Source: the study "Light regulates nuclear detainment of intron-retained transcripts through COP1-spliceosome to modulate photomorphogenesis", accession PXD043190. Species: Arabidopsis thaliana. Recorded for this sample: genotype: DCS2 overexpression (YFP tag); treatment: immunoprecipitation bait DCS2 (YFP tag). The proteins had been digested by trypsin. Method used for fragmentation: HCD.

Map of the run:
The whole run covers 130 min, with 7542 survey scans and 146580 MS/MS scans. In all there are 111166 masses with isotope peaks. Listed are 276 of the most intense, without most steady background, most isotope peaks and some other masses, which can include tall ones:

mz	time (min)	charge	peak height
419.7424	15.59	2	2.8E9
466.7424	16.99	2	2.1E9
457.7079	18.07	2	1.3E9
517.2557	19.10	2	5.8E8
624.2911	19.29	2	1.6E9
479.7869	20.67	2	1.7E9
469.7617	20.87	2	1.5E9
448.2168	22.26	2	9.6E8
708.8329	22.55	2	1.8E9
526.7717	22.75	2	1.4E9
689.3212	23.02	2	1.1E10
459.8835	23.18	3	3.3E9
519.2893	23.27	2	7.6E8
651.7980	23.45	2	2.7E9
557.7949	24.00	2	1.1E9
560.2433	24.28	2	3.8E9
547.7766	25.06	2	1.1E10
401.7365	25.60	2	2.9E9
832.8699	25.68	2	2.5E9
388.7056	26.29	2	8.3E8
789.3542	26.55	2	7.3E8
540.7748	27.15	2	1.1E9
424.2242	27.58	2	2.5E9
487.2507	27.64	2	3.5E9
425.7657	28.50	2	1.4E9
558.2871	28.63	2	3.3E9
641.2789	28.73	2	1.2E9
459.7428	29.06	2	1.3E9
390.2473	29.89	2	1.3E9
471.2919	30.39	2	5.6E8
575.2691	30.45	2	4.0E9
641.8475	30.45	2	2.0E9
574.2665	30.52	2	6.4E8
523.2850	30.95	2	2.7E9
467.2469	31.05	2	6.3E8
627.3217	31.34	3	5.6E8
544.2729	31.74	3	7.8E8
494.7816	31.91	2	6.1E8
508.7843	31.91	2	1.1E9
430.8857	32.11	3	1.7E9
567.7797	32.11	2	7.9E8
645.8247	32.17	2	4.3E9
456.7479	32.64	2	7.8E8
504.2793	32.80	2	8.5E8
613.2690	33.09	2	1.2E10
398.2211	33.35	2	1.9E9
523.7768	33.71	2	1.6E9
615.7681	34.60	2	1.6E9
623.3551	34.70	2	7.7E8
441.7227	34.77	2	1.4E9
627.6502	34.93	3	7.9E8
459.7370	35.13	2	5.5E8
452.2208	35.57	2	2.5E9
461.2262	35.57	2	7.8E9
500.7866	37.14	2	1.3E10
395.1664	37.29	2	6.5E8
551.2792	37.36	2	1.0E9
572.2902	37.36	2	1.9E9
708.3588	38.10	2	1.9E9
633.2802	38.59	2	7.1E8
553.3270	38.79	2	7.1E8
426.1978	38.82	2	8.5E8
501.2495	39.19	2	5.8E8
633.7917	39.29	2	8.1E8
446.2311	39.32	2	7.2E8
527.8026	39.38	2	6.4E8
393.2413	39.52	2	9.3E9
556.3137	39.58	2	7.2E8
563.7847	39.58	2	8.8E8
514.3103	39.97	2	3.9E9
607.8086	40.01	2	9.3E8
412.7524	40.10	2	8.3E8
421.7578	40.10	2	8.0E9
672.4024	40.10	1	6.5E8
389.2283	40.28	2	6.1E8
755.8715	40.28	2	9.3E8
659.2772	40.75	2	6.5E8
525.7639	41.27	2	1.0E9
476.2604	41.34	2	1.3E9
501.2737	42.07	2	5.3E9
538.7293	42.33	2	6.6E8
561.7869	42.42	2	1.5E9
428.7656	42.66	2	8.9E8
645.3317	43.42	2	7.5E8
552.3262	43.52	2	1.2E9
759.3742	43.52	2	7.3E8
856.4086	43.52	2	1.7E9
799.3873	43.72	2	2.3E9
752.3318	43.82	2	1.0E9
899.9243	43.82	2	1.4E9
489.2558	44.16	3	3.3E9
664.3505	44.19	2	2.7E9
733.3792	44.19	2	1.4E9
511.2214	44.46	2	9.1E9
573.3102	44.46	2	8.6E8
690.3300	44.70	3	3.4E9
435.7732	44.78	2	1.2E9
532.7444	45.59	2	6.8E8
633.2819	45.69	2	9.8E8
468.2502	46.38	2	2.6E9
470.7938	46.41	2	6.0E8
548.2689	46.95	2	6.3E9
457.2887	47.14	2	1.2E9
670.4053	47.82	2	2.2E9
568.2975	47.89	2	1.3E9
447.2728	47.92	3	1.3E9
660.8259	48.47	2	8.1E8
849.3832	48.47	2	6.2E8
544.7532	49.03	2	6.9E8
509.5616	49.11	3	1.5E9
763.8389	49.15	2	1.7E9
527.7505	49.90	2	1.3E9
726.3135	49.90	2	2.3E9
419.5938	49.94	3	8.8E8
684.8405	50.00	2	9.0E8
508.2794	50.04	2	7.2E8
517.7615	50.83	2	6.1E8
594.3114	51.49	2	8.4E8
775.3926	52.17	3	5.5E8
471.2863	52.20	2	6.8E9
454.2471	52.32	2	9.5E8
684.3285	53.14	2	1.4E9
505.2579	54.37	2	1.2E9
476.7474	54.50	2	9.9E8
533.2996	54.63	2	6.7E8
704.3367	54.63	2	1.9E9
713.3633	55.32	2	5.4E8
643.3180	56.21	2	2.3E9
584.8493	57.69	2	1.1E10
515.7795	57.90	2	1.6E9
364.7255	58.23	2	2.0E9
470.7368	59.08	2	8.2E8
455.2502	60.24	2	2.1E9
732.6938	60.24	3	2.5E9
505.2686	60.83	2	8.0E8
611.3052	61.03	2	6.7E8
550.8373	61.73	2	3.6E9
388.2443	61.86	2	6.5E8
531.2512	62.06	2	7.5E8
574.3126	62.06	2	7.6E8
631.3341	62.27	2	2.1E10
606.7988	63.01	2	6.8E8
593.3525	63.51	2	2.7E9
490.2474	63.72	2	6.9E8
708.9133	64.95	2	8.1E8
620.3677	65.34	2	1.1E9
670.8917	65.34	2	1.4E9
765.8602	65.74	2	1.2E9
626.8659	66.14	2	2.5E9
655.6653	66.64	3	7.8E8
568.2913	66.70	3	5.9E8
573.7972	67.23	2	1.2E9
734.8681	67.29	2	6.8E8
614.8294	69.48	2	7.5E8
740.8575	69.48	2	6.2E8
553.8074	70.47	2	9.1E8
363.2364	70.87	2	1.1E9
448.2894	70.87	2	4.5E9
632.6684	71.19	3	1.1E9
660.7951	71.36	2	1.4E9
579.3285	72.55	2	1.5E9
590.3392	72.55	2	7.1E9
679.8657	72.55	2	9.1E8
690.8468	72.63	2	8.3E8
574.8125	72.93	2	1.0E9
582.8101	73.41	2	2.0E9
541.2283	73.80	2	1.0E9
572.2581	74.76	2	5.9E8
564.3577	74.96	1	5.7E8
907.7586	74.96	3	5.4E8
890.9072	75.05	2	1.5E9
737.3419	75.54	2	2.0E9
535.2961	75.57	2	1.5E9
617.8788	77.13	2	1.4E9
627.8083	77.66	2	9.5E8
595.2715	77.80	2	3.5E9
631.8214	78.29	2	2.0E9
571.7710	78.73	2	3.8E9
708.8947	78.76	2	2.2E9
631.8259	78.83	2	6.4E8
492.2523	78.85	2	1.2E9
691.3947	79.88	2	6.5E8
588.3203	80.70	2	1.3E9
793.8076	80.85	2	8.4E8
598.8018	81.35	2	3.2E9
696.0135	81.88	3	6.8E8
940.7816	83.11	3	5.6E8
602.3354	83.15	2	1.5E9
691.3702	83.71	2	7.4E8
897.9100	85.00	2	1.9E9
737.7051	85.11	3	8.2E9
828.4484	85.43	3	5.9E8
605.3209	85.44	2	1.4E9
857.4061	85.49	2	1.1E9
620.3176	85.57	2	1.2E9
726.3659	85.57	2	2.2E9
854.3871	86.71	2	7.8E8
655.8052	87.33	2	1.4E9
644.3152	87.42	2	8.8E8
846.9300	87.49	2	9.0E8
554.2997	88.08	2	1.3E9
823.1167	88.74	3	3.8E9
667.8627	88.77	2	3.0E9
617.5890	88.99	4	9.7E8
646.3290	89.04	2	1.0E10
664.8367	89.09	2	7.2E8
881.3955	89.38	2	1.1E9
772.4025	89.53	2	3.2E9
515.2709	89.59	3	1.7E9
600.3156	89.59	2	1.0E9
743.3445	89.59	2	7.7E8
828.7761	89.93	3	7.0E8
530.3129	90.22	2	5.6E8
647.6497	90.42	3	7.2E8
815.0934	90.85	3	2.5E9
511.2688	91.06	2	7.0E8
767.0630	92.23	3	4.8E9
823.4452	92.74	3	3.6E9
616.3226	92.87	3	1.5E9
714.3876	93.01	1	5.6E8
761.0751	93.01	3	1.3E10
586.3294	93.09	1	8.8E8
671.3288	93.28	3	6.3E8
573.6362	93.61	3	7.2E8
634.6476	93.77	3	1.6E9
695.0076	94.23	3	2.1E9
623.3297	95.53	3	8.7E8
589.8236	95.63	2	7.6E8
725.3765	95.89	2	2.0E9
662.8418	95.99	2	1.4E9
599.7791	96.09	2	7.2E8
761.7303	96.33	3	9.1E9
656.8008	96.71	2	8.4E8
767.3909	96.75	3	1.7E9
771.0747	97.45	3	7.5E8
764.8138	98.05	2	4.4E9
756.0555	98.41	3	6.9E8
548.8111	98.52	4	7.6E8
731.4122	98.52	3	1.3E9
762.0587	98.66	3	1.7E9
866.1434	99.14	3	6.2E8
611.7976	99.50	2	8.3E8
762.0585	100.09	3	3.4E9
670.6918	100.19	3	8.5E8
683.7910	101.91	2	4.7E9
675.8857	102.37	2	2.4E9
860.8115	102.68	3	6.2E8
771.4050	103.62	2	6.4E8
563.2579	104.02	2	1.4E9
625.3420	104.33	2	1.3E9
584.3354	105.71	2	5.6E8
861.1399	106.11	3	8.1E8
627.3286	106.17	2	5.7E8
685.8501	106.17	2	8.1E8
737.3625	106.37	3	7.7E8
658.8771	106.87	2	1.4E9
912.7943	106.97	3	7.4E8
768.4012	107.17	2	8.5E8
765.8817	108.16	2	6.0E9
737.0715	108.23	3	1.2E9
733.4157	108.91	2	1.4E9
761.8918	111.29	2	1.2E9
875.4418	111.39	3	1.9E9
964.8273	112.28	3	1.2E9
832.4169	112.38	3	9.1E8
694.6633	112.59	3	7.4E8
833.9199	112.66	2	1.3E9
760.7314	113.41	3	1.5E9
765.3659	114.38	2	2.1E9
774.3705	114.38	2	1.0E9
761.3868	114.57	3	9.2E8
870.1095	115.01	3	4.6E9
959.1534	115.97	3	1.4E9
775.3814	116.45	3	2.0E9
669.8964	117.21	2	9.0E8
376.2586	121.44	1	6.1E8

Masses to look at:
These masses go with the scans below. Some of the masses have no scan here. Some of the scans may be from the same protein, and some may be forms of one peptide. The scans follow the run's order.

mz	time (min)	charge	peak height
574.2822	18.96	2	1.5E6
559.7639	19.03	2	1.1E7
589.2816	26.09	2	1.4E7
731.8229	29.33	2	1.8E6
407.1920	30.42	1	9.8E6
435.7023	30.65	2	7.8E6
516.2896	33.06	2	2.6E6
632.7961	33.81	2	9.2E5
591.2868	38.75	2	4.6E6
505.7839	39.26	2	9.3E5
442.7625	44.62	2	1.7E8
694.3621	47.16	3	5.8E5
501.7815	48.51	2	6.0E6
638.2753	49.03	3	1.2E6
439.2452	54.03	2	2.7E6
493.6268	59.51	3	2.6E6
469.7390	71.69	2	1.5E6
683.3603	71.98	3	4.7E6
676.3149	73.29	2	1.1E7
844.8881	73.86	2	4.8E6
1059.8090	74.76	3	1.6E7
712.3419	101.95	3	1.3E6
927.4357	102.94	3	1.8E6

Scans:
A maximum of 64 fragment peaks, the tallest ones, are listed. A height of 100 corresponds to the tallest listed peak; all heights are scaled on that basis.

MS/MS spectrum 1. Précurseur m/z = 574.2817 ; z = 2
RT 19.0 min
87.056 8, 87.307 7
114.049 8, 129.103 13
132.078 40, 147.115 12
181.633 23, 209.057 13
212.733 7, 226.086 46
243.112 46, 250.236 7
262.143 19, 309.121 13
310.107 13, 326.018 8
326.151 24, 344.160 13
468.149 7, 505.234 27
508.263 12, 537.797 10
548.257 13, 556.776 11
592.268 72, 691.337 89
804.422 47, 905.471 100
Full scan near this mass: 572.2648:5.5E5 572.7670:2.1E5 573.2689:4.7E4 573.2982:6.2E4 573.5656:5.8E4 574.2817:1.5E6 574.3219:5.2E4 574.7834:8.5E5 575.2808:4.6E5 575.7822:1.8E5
Call: NQTIVSGGEDK 99%
Protein: Eukaryotic translation initiation factor 3 subunit I (TIF3I1, Q38884)
What each peak is: 87.06 (a1) | 129.10 (y1-18) | 147.12 (y1) | 226.09 (b2-17) | 243.11 (b2) | 262.14 (y2) | 326.15 (b3-18) | 344.16 (b3) | 505.23 (y5) | 508.26 (y10-18^2) | 592.27 (y6) | 691.34 (y7) | 804.42 (y8) | 905.47 (y9)

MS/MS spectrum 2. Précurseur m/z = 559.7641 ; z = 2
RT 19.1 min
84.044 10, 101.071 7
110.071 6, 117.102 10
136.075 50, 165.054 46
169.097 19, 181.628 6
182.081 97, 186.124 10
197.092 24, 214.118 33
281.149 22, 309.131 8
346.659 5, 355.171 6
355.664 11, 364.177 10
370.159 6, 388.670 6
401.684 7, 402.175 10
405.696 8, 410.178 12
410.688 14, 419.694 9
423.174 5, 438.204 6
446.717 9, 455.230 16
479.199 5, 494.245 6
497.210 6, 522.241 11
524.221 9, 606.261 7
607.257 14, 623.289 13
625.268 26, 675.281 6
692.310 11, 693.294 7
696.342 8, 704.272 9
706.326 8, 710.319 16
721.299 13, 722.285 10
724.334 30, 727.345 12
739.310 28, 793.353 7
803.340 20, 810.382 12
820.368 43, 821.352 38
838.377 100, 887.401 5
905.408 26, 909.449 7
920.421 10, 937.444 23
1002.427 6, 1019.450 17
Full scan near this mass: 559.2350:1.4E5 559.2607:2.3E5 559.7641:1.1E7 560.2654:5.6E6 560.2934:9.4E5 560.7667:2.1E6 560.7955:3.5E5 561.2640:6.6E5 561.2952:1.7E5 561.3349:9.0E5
Call: VNGGGHTSQVY 99%
Protein: Small ribosomal subunit protein uS9z (RPS16A, Q9SK22) (or a close relative)
What each peak is: 84.04 (immonium Q-17) | 101.07 (immonium Q) | 110.07 (immonium H) | 136.08 (immonium Y) | 182.08 (y1) | 186.12 (a2) | 197.09 (b2-17) | 214.12 (b2) | 281.15 (y2) | 309.13 (internal GGGH) | 346.66 (b8-18^2) | 355.66 (b8^2) | 410.69 (b9-18^2) | 419.69 (b9^2) | 494.25 (a6) | 522.24 (b6) | 606.26 (b7-17) | 623.29 (b7) | 692.31 (b8-18) | 693.29 (b8-17) | 710.32 (b8) | 810.38 (a9) | 820.37 (b9-18) | 821.35 (b9-17) | 838.38 (b9) | 887.40 (y9-18) | 905.41 (y9) | 909.45 (a10) | 920.42 (b10-17) | 937.44 (b10) | 1002.43 (y10-17) | 1019.45 (y10)

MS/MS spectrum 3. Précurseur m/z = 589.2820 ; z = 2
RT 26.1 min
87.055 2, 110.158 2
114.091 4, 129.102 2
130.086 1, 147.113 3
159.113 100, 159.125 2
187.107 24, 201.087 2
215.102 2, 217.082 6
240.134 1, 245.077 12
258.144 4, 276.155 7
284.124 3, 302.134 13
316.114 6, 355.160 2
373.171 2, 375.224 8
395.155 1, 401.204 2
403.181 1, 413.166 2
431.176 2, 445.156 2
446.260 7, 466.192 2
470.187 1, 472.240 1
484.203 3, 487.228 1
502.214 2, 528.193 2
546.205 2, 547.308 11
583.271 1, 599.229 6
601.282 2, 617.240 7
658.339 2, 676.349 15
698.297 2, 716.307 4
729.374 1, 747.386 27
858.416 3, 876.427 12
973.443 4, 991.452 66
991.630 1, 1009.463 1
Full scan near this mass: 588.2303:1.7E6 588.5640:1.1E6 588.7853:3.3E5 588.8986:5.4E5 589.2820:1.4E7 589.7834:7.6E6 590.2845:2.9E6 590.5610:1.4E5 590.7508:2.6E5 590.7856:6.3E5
Call: SVDEAETAVEK 99%
Protein: 31 kDa ribonucleoprotein, chloroplastic (CP31A, Q04836)
What each peak is: 129.10 (y1-18) | 130.09 (y1-17) | 147.11 (y1) | 159.11 (a2) | 187.11 (b2) | 201.09 (internal EA) | 215.10 (internal VD) | 217.08 (internal DE-28) | 245.08 (internal DE) | 258.14 (y2-18) | 276.16 (y2) | 284.12 (b3-18) | 302.13 (b3) | 316.11 (internal DEA) | 373.17 (internal AETA) | 375.22 (y3) | 401.20 (internal ETAV) | 403.18 (a4) | 413.17 (b4-18) | 431.18 (b4) | 445.16 (internal DEAE) | 446.26 (y4) | 484.20 (b5-18) | 487.23 (y9-18^2) | 502.21 (b5) | 547.31 (y5) | 658.34 (y6-18) | 676.35 (y6) | 729.37 (y7-18) | 747.39 (y7) | 858.42 (y8-18) | 876.43 (y8) | 973.44 (y9-18) | 991.45 (y9)

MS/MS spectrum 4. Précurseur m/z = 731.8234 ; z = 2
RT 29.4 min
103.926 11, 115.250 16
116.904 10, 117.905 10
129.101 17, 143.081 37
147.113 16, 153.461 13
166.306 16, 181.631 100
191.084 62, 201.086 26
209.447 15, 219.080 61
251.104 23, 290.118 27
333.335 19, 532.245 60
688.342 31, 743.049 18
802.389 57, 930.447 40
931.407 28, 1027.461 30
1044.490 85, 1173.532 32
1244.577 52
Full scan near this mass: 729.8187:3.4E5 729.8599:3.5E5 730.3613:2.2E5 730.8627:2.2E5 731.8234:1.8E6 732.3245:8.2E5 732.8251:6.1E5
Call: SMAENQNRPPSTM 99%
Protein: DNA-directed RNA polymerase II subunit 2 (NRPB2, P38420)
What each peak is: 191.08 (a2) | 201.09 (internal AE) | 219.08 (b2) | 251.10 (y2) | 290.12 (b3) | 532.25 (y5) | 688.34 (y6) | 802.39 (y7) | 930.45 (y8) | 931.41 (b8) | 1027.46 (y9-17) | 1044.49 (y9) | 1173.53 (y10) | 1244.58 (y11)

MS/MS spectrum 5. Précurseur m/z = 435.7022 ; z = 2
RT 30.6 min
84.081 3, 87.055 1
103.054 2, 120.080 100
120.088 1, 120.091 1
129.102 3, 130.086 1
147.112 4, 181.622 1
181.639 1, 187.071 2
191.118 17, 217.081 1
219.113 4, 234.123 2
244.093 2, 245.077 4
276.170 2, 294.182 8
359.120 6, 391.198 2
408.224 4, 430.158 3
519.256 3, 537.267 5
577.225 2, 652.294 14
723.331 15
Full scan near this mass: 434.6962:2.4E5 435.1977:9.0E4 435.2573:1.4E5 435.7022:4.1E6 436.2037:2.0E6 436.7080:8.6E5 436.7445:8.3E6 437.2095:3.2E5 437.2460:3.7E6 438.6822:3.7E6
Call: FADENFK 99%
Protein: Peptidyl-prolyl cis-trans isomerase CYP20-1 (CYP20-1, Q9SP02) (or a close relative)
What each peak is: 84.08 (immonium K-17) | 87.06 (immonium N) | 120.08 (immonium F) | 129.10 (y1-18) | 130.09 (y1-17) | 147.11 (y1) | 187.07 (internal AD) | 191.12 (a2) | 217.08 (internal DE-28) | 219.11 (b2) | 244.09 (internal EN) | 245.08 (internal DE) | 276.17 (y2-18) | 294.18 (y2) | 359.12 (internal DEN) | 391.20 (y3-17) | 408.22 (y3) | 430.16 (internal ADEN) | 519.26 (y4-18) | 537.27 (y4) | 577.23 (b5) | 652.29 (y5) | 723.33 (y6)

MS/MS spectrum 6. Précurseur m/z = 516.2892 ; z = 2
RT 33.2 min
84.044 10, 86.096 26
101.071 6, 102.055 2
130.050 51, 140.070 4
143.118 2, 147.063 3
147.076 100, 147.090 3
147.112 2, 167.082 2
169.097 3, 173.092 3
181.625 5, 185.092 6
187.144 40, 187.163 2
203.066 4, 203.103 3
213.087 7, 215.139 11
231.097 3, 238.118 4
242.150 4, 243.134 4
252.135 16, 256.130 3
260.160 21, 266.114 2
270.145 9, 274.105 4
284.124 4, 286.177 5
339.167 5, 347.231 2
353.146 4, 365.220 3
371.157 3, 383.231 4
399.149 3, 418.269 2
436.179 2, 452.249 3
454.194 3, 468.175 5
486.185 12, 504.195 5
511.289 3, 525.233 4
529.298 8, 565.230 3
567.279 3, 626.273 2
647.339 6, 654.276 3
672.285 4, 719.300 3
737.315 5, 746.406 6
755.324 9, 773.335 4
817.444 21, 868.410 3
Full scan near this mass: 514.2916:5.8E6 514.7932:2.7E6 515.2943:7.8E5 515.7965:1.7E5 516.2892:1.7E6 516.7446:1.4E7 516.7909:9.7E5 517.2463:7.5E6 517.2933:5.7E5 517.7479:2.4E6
Call: TLAVNDATVK 75%; something unlisted 25%
Protein: Ras-related protein RABF2b (RABF2B, Q9SN68) (or a close relative), if the peptide is right
What each peak is: 86.10 (immonium L/I) | 147.11 (y1) | 187.14 (a2) | 215.14 (b2) | 286.18 (b3) | 347.23 (y3) | 418.27 (y4) | 647.34 (y6) | 746.41 (y7) | 817.44 (y8)

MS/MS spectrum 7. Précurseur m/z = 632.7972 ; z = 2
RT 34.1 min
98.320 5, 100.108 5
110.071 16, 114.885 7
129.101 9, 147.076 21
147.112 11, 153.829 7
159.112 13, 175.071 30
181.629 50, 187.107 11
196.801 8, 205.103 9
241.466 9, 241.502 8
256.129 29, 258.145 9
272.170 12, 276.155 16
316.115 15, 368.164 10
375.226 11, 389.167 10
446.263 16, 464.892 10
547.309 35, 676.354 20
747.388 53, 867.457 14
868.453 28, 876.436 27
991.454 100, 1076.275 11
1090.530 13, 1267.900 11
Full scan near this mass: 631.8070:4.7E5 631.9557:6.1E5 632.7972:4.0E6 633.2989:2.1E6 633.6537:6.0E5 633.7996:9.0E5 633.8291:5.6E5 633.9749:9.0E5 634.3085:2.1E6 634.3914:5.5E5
Relative to scan 3, the neutral mass is about 87.03 Da heavier. Shared peaks include that scan's y2, y3, y4, y5, y6, y7, y8 and y9. Moved by the same mass: that scan's b3 to 389.17 (b4 here).
Call: SSVDEAETAVEK 99%
Protein: 31 kDa ribonucleoprotein, chloroplastic (CP31A, Q04836)
What each peak is: 129.10 (y1-18) | 147.08 (a2) | 147.11 (y1) | 159.11 (internal SV-28) | 175.07 (b2) | 187.11 (internal SV) | 256.13 (b3-18) | 258.15 (y2-18) | 276.16 (y2) | 316.12 (internal DEA) | 375.23 (y3) | 389.17 (b4) | 446.26 (y4) | 547.31 (y5) | 676.35 (y6) | 747.39 (y7) | 876.44 (y8) | 991.45 (y9) | 1090.53 (y10)

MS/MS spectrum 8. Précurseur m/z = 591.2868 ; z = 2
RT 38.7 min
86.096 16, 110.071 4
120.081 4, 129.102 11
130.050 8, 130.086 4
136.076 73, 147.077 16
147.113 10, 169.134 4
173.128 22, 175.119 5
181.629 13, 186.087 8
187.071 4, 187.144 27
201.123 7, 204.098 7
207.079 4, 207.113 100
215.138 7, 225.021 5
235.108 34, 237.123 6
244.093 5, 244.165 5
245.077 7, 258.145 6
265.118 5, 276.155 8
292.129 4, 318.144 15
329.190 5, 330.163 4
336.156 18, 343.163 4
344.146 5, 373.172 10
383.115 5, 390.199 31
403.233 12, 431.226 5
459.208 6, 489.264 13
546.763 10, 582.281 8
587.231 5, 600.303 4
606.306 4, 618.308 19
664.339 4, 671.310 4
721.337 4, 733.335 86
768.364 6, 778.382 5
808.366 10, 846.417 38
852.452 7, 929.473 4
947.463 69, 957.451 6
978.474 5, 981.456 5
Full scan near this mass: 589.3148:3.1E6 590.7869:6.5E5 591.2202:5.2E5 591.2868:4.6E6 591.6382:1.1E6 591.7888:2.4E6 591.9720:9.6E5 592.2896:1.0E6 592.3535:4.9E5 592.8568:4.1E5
Call: AYTIDEVNEK 99%
Protein: Mitochondrial import inner membrane translocase subunit TIM50 (TIM50, Q8VYE2)
What each peak is: 86.10 (immonium L/I) | 129.10 (y1-18) | 130.09 (y1-17) | 136.08 (immonium Y) | 147.11 (y1) | 187.14 (internal TI-28) | 207.11 (a2) | 215.14 (internal TI) | 235.11 (b2) | 237.12 (internal YT-28) | 244.09 (internal NE) | 245.08 (internal DE) | 258.15 (y2-18) | 265.12 (internal YT) | 276.16 (y2) | 318.14 (b3-18) | 330.16 (internal TID) | 336.16 (b3) | 343.16 (internal EVN) | 344.15 (internal DEV) | 373.17 (y3-17) | 390.20 (y3) | 431.23 (b4-18) | 459.21 (internal TIDE) | 489.26 (y4) | 546.76 (y9-18^2) | 582.28 (prec-18^2) | 600.30 (y5-18) | 618.31 (y5) | 733.34 (y6) | 846.42 (y7) | 947.46 (y8)

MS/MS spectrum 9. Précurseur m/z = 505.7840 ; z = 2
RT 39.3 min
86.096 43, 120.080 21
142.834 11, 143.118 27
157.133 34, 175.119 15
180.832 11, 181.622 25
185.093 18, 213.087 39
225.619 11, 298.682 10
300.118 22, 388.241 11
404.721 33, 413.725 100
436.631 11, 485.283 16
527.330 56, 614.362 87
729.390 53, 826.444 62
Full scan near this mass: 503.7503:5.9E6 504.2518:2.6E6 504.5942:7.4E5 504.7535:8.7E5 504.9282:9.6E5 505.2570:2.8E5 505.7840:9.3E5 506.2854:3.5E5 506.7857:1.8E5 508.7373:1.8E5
Call: LAPDSPAALR 99%
Protein: DExH-box ATP-dependent RNA helicase DExH7, chloroplastic (At1g58060, F4I9Q5)
What each peak is: 86.10 (immonium L/I) | 157.13 (a2) | 175.12 (y1) | 185.09 (internal SP) | 213.09 (internal PD) | 298.68 (y6-18^2) | 300.12 (internal PDS) | 404.72 (y8-18^2) | 413.73 (y8^2) | 527.33 (y5) | 614.36 (y6) | 729.39 (y7) | 826.44 (y8)

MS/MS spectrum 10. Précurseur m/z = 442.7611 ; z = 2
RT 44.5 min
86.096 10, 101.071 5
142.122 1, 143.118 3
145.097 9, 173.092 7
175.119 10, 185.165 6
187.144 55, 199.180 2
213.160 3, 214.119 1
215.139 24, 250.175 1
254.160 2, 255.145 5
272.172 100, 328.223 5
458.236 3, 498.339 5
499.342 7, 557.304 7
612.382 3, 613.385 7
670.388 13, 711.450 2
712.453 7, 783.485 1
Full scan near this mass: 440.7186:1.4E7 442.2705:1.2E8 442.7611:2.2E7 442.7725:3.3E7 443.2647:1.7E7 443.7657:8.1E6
Call: TLLVADPR 99%
Protein: Small ribosomal subunit protein uS9z (RPS16A, Q9SK22) (or a close relative)
What each peak is: 86.10 (immonium L/I) | 175.12 (y1) | 185.17 (internal LV-28) | 187.14 (a2) | 213.16 (internal LV) | 215.14 (b2) | 254.16 (y2-18) | 255.15 (y2-17) | 272.17 (y2) | 328.22 (b3) | 458.24 (y4) | 557.30 (y5) | 670.39 (y6)

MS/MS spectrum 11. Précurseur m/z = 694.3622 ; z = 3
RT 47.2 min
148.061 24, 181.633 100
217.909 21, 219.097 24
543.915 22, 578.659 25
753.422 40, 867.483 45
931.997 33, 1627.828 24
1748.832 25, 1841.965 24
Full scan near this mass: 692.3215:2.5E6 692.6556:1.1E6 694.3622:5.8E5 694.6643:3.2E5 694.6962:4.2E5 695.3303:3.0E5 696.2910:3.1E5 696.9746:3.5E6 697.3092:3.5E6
Call: DHRPISLHGPKPVAVEEAE 60%; something unlisted 40%
Protein: NADH dehydrogenase [ubiquinone] 1 beta subcomplex subunit 10-A (At1g49140, Q9M9B4), if the peptide is right
What each peak is: 148.06 (y1) | 219.10 (y2) | 753.42 (b14^2) | 867.48 (b16^2) | 932.00 (b17^2)

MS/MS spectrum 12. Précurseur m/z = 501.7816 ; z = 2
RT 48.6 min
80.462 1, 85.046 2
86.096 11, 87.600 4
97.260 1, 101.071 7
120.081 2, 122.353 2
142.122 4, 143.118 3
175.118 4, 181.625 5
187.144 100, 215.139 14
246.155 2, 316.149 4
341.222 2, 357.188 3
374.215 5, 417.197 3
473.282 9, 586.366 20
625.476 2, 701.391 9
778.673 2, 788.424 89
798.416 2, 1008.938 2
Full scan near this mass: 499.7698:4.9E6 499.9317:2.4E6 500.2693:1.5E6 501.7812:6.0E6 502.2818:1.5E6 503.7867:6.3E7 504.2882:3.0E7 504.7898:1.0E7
Call: TISDLVQAR 99%
Protein: DNA-directed RNA polymerase II subunit 2 (NRPB2, P38420)
What each peak is: 86.10 (immonium L/I) | 101.07 (immonium Q) | 175.12 (y1) | 187.14 (a2) | 215.14 (b2) | 246.16 (y2) | 316.15 (internal ISD) | 357.19 (y3-17) | 374.22 (y3) | 417.20 (b4) | 473.28 (y4) | 586.37 (y5) | 701.39 (y6) | 788.42 (y7)

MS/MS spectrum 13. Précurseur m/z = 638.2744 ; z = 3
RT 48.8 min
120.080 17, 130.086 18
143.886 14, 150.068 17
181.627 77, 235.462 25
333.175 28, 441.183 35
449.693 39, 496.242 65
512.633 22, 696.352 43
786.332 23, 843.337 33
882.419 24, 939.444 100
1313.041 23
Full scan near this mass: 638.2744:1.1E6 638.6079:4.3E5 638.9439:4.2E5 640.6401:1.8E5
Call: GGDFTHGNGMGGESIYGEK 90%
Protein: Peptidyl-prolyl cis-trans isomerase CYP20-1 (CYP20-1, Q9SP02)
What each peak is: 120.08 (immonium F) | 130.09 (y1-17) | 333.18 (y3) | 496.24 (y4) | 696.35 (y6) | 786.33 (b8) | 843.34 (b9) | 882.42 (y8) | 939.44 (y9)

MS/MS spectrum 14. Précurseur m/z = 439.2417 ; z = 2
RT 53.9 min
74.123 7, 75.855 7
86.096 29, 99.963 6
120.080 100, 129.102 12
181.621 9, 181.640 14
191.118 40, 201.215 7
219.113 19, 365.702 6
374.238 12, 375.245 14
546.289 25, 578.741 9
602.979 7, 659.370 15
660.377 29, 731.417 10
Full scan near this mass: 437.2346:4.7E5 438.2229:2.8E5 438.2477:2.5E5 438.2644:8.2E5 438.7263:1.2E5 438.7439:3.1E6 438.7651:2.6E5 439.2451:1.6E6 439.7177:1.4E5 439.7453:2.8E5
Call: FAIGDGGLK 98%
Protein: Snurportin-1 (At4g24880, Q93ZD6)
What each peak is: 86.10 (immonium L/I) | 120.08 (immonium F) | 129.10 (y1-18) | 191.12 (a2) | 219.11 (b2) | 365.70 (y8^2) | 374.24 (y4) | 546.29 (y6) | 659.37 (y7)

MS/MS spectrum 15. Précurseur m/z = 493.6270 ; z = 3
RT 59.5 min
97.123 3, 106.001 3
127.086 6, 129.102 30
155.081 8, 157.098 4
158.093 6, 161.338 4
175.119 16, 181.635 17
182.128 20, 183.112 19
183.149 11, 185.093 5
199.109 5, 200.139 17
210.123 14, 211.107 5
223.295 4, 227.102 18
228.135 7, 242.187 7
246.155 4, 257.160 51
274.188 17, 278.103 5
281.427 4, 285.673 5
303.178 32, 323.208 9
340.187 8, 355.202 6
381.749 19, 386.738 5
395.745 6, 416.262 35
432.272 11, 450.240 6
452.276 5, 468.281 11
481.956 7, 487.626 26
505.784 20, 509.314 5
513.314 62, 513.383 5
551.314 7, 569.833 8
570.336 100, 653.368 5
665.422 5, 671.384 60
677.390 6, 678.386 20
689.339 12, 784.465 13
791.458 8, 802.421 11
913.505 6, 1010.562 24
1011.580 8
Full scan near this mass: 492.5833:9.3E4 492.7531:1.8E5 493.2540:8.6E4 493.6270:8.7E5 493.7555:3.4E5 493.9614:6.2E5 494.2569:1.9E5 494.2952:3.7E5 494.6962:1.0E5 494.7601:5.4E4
Call: QVIKPELTGPLGAR 99%
Protein: Gb|AAD20392.1 (Q9FGE0)
What each peak is: 127.09 (internal GP-28) | 155.08 (internal GP) | 158.09 (y1-17) | 175.12 (y1) | 199.11 (internal PE-28) | 200.14 (a2) | 210.12 (b2-18) | 211.11 (b2-17) | 227.10 (internal PE) | 228.14 (b2) | 242.19 (internal IK) | 246.16 (y2) | 257.16 (y5^2) | 285.67 (y6^2) | 303.18 (y3) | 323.21 (b3-18) | 340.19 (internal PEL) | 395.75 (b7-18^2) | 416.26 (y4) | 468.28 (internal IKPE) | 487.63 (prec-18^3) | 505.78 (y10^2) | 513.31 (y5) | 569.83 (y11^2) | 570.34 (y6) | 653.37 (y7-18) | 671.38 (y7) | 677.39 (b6-18) | 678.39 (b6-17) | 784.47 (y8) | 791.46 (b7-17) | 913.51 (y9) | 1010.56 (y10)

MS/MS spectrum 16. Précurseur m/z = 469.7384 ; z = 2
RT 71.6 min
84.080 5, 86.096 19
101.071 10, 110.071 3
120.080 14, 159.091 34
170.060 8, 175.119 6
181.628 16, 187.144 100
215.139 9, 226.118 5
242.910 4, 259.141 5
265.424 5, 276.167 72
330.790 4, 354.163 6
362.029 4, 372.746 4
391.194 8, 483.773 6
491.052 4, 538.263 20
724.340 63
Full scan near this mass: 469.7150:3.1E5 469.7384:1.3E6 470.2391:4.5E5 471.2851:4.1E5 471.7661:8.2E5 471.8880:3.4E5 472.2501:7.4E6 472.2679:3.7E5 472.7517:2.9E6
Call: TLWFDTR 99%
Protein: Leucine carboxyl methyltransferase (Q9FMY9)
What each peak is: 86.10 (immonium L/I) | 120.08 (immonium F) | 159.09 (immonium W) | 175.12 (y1) | 187.14 (a2) | 215.14 (b2) | 259.14 (y2-17) | 276.17 (y2) | 354.16 (y5-17^2) | 391.19 (y3) | 538.26 (y4) | 724.34 (y5)

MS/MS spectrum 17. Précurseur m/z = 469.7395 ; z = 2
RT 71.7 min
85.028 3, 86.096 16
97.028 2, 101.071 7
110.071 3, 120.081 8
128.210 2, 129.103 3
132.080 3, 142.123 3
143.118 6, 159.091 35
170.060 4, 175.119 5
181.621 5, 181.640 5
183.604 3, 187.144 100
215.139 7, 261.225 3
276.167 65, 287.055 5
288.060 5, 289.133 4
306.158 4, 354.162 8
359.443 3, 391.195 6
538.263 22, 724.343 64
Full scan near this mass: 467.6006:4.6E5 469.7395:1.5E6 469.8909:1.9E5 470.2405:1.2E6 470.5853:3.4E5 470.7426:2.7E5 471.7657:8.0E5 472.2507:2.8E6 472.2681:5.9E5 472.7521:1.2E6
The same precursor as scan 16 and at about the same time. Shared peaks include scan 16's b2, y1, y2, y3, y4 and y5.
Call: TLWFDTR 99%
Protein: Leucine carboxyl methyltransferase (Q9FMY9)
What each peak is: 86.10 (immonium L/I) | 120.08 (immonium F) | 159.09 (immonium W) | 175.12 (y1) | 187.14 (a2) | 215.14 (b2) | 276.17 (y2) | 354.16 (y5-17^2) | 391.20 (y3) | 538.26 (y4) | 724.34 (y5)

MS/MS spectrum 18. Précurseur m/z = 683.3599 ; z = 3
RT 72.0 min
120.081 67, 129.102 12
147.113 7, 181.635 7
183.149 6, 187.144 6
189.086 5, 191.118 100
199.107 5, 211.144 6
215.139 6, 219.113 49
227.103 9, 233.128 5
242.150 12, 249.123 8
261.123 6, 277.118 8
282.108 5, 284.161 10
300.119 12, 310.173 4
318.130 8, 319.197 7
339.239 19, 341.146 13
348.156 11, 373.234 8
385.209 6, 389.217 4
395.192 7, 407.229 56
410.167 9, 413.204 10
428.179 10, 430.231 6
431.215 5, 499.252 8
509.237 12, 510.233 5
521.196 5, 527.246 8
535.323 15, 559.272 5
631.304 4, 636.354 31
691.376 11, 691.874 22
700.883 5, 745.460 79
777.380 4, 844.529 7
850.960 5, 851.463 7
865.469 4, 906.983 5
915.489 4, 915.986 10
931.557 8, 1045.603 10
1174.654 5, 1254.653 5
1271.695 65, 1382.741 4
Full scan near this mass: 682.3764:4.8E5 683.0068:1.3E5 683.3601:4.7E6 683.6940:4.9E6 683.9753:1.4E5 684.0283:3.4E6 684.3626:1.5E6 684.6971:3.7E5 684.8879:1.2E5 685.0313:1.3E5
Call: AFESTLQPENSVPIKPYK 99%
Protein: Mitochondrial import inner membrane translocase subunit TIM50 (TIM50, Q8VYE2)
What each peak is: 120.08 (immonium F) | 129.10 (y1-18) | 147.11 (y1) | 183.15 (internal PI-28) | 187.14 (internal TL-28) | 189.09 (internal ST) | 191.12 (a2) | 199.11 (internal PE-28) | 211.14 (internal PI) | 215.14 (internal TL) | 219.11 (b2) | 227.10 (internal PE) | 233.13 (internal PY-28) | 242.15 (internal LQ) | 249.12 (internal FE-28) | 261.12 (internal PY) | 277.12 (internal FE) | 284.16 (internal SVP) | 300.12 (internal EST-18) | 310.17 (y2) | 318.13 (internal EST) | 339.24 (internal PIK) | 341.15 (internal PEN) | 348.16 (b3) | 373.23 (y6^2) | 389.22 (y3-18) | 407.23 (y3) | 428.18 (internal PENS) | 430.23 (internal STLQ) | 431.22 (internal ESTL) | 527.25 (internal PENSV) | 535.32 (y4) | 631.30 (b6-18) | 636.35 (y11^2) | 691.38 (y12-18^2) | 691.87 (y12-17^2) | 745.46 (y6) | 777.38 (b7) | 844.53 (y7) | 850.96 (y15^2) | 851.46 (y15^2 iso1) | 915.49 (y16^2) | 931.56 (y8) | 1045.60 (y9) | 1174.65 (y10) | 1271.70 (y11) | 1382.74 (y12-17)

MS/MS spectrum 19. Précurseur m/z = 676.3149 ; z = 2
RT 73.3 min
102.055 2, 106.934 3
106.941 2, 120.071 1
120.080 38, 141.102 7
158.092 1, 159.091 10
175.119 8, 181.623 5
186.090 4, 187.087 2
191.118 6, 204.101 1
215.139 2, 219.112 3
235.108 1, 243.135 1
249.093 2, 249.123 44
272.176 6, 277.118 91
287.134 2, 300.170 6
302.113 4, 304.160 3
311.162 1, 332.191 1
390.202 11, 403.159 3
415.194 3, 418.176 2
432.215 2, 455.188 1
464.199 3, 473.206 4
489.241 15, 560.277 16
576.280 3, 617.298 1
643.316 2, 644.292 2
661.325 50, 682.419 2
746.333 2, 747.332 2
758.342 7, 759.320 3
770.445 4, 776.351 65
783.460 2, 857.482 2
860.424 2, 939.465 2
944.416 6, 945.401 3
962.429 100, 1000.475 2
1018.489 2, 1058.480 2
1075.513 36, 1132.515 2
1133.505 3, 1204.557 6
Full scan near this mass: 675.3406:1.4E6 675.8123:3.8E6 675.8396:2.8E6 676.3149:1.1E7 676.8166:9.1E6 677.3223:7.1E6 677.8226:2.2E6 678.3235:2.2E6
Call: FEIWDTAGQER 99%
Protein: Ras-related protein RABF2b (RABF2B, Q9SN68) (or a close relative)
What each peak is: 102.06 (immonium E) | 120.08 (immonium F) | 158.09 (y1-17) | 159.09 (immonium W) | 175.12 (y1) | 215.14 (internal EI-28) | 243.14 (internal EI) | 249.12 (a2) | 272.18 (internal IW-28) | 277.12 (b2) | 287.13 (y2-17) | 300.17 (internal IW) | 302.11 (internal WD) | 304.16 (y2) | 390.20 (b3) | 403.16 (internal WDT) | 415.19 (y3-17) | 432.22 (y3) | 473.21 (y8-17^2) | 489.24 (y4) | 560.28 (y5) | 576.28 (b4) | 643.32 (y6-18) | 644.29 (y6-17) | 661.33 (y6) | 758.34 (y7-18) | 759.32 (y7-17) | 776.35 (y7) | 944.42 (y8-18) | 945.40 (y8-17) | 962.43 (y8) | 1058.48 (y9-17) | 1075.51 (y9) | 1204.56 (y10)

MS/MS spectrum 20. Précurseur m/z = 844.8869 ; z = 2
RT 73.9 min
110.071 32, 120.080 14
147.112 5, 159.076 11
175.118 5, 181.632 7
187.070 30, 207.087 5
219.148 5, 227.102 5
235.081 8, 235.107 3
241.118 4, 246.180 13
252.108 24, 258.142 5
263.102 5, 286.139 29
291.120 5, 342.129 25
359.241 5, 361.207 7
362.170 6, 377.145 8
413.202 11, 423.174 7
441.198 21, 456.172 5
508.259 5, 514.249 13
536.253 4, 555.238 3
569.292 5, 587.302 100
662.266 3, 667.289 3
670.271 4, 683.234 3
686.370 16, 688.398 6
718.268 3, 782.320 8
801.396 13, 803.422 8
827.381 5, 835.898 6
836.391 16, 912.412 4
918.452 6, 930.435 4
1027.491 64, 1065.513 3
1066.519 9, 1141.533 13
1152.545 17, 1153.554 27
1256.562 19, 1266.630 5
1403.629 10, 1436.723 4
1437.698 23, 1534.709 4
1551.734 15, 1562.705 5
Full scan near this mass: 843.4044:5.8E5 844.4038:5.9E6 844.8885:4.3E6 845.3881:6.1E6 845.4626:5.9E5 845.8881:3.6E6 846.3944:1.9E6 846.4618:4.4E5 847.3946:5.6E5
Call: DAVFDNPEDVPEDVK 99%
Protein: Enoyl-[acyl-carrier-protein] reductase [NADH], chloroplastic (MOD1, Q9SLA8)
What each peak is: 120.08 (immonium F) | 147.11 (y1) | 159.08 (a2) | 187.07 (b2) | 227.10 (internal PE) | 235.11 (internal FD-28) | 246.18 (y2) | 258.14 (a3) | 263.10 (internal FD) | 286.14 (b3) | 342.13 (internal PED) | 361.21 (y3) | 362.17 (internal VFD) | 377.15 (internal FDN) | 441.20 (internal PEDV) | 456.17 (internal DNPE) | 514.25 (y9^2) | 569.29 (y5-18) | 587.30 (y5) | 667.29 (internal PEDVPE) | 686.37 (y6) | 801.40 (y7) | 930.44 (y8) | 1027.49 (y9) | 1141.53 (y10) | 1256.56 (y11) | 1403.63 (y12)

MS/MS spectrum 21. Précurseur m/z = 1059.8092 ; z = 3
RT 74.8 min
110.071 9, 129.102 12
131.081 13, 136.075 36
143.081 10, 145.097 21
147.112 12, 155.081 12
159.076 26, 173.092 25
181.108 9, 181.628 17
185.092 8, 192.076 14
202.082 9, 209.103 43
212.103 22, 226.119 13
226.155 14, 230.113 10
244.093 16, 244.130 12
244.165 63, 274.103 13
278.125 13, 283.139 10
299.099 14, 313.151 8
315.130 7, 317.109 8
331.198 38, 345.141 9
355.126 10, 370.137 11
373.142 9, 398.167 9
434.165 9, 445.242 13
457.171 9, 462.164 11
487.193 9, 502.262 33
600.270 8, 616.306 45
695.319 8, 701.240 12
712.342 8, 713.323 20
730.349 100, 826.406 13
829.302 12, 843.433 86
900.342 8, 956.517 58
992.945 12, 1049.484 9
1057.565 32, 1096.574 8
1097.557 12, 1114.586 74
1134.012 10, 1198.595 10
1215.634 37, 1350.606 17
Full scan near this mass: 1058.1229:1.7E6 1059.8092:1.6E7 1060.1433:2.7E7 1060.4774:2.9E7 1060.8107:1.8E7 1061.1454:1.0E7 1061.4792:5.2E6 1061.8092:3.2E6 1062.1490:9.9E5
Call: unassigned

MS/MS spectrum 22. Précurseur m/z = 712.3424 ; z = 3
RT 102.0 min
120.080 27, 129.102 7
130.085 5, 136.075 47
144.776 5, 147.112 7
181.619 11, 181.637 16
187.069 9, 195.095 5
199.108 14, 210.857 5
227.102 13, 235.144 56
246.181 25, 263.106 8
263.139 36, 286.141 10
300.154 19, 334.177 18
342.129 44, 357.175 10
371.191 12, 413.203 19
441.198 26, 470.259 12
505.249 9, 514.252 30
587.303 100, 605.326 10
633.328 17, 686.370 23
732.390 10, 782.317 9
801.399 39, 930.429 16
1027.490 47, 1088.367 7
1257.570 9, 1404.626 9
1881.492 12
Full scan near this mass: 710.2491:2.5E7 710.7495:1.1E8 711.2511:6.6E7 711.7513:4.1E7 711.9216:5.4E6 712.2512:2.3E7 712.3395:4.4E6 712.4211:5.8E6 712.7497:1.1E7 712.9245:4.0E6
Compared with scan 20, this peptide measures about 446.25 Da heavier. Shared peaks include scan 20's y1, y2, y5, y6, y7, y8, y9 and y9^2. Moved by the same mass: scan 20's b2 to 633.33 (b6 here), b3 to 732.39 (b7 here).
Call: VYALDAVFDNPEDVPEDVK 99%
Protein: Enoyl-[acyl-carrier-protein] reductase [NADH], chloroplastic (MOD1, Q9SLA8)
What each peak is: 120.08 (immonium F) | 129.10 (y1-18) | 130.09 (y1-17) | 136.08 (immonium Y) | 147.11 (y1) | 187.07 (internal DA) | 199.11 (internal PE-28) | 227.10 (internal PE) | 235.14 (a2) | 246.18 (y2) | 263.14 (b2) | 286.14 (internal DAV) | 300.15 (internal ALD) | 334.18 (b3) | 342.13 (internal PED) | 371.19 (internal ALDA) | 441.20 (internal PEDV) | 505.25 (y9-18^2) | 514.25 (y9^2) | 587.30 (y5) | 605.33 (a6) | 633.33 (b6) | 686.37 (y6) | 732.39 (b7) | 801.40 (y7) | 930.43 (y8) | 1027.49 (y9)

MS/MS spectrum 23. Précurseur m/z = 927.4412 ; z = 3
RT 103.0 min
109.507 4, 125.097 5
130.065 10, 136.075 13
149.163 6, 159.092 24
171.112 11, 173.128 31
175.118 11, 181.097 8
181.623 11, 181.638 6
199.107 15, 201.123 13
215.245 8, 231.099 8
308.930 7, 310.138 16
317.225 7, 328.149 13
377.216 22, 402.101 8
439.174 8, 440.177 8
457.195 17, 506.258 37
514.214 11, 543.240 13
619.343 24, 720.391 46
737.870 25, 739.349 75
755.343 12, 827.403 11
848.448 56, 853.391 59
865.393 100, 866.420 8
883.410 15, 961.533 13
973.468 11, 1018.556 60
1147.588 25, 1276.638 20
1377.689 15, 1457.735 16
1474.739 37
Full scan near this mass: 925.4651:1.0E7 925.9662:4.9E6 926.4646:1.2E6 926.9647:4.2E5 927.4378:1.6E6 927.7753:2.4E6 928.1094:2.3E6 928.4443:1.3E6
Call: SIGSTDITDTWEPTEEGLQTIETTR 99%
Protein: hypothetical protein (AT9943_LOCUS1748, A0A7G2DUN1)
What each peak is: 159.09 (immonium W) | 171.11 (internal IG) | 173.13 (a2) | 175.12 (y1) | 181.10 (internal PT-18) | 199.11 (internal PT) | 201.12 (b2) | 231.10 (internal TE) | 310.14 (internal EPT-18) | 328.15 (internal EPT) | 377.22 (y3) | 457.20 (internal EPTE) | 506.26 (y4) | 514.21 (internal PTEEG) | 543.24 (b6-18) | 619.34 (y5) | 720.39 (y6) | 737.87 (y13^2) | 848.45 (y7) | 961.53 (y8) | 1018.56 (y9) | 1147.59 (y10) | 1276.64 (y11) | 1377.69 (y12) | 1474.74 (y13)

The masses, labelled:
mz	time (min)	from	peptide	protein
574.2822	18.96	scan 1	NQTIVSGGEDK	TIF3I1
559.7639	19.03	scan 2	VNGGGHTSQVY	RPS16A (or a close relative)
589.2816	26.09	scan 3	SVDEAETAVEK	CP31A
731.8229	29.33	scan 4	SMAENQNRPPSTM	NRPB2
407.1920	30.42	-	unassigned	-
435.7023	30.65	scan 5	FADENFK	CYP20-1 (or a close relative)
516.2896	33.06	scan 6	TLAVNDATVK (uncertain)	RABF2B (or a close relative), if the peptide is right
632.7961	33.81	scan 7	SSVDEAETAVEK	CP31A
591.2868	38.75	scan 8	AYTIDEVNEK	TIM50
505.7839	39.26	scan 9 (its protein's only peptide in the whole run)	LAPDSPAALR	At1g58060 (rests on one peptide)
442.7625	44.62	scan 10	TLLVADPR	RPS16A (or a close relative)
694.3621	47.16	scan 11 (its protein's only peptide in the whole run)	DHRPISLHGPKPVAVEEAE (uncertain)	At1g49140, if the peptide is right (rests on one peptide)
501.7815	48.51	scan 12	TISDLVQAR	NRPB2
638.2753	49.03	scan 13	GGDFTHGNGMGGESIYGEK	CYP20-1
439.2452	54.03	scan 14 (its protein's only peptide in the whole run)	FAIGDGGLK	Snurportin-1 (Q93ZD6) (rests on one peptide)
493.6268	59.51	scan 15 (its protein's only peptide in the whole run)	QVIKPELTGPLGAR	Gb|AAD20392.1 (Q9FGE0) (rests on one peptide)
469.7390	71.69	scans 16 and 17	TLWFDTR	Leucine carboxyl methyltransferase (Q9FMY9)
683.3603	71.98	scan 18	AFESTLQPENSVPIKPYK	TIM50
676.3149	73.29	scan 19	FEIWDTAGQER	RABF2B (or a close relative)
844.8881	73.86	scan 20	DAVFDNPEDVPEDVK	MOD1
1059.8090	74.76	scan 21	unassigned	-
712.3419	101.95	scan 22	VYALDAVFDNPEDVPEDVK	MOD1
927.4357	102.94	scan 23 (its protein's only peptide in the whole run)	SIGSTDITDTWEPTEEGLQTIETTR	hypothetical protein (A0A7G2DUN1) (rests on one peptide)

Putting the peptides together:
- Scans 2 and 10: 2 peptides of Small ribosomal subunit protein uS9z (RPS16A, Q9SK22). These scans cover residues 72-82 and 118-125 of its 146 residues. Each could also come from a close relative.
- Scans 3 and 7: 2 peptides of 31 kDa ribonucleoprotein, chloroplastic (CP31A, Q04836). These scans cover residues 199-210 of its 329 residues.
- Scans 4 and 12: 2 peptides of DNA-directed RNA polymerase II subunit 2 (NRPB2, P38420). These scans cover residues 230-242 and 682-690 of its 1188 residues.
- Scans 5 and 13: 2 peptides of Peptidyl-prolyl cis-trans isomerase CYP20-1 (CYP20-1, Q9SP02). These scans cover residues 102-127 of its 204 residues. 1 of the peptides could also come from a close relative.
- Scans 8 and 18: 2 peptides of Mitochondrial import inner membrane translocase subunit TIM50 (TIM50, Q8VYE2). These scans cover residues 104-113 and 294-311 of its 376 residues.
- Scans 20 and 22: 2 peptides of Enoyl-[acyl-carrier-protein] reductase [NADH], chloroplastic (MOD1, Q9SLA8). These scans cover residues 161-179 of its 390 residues.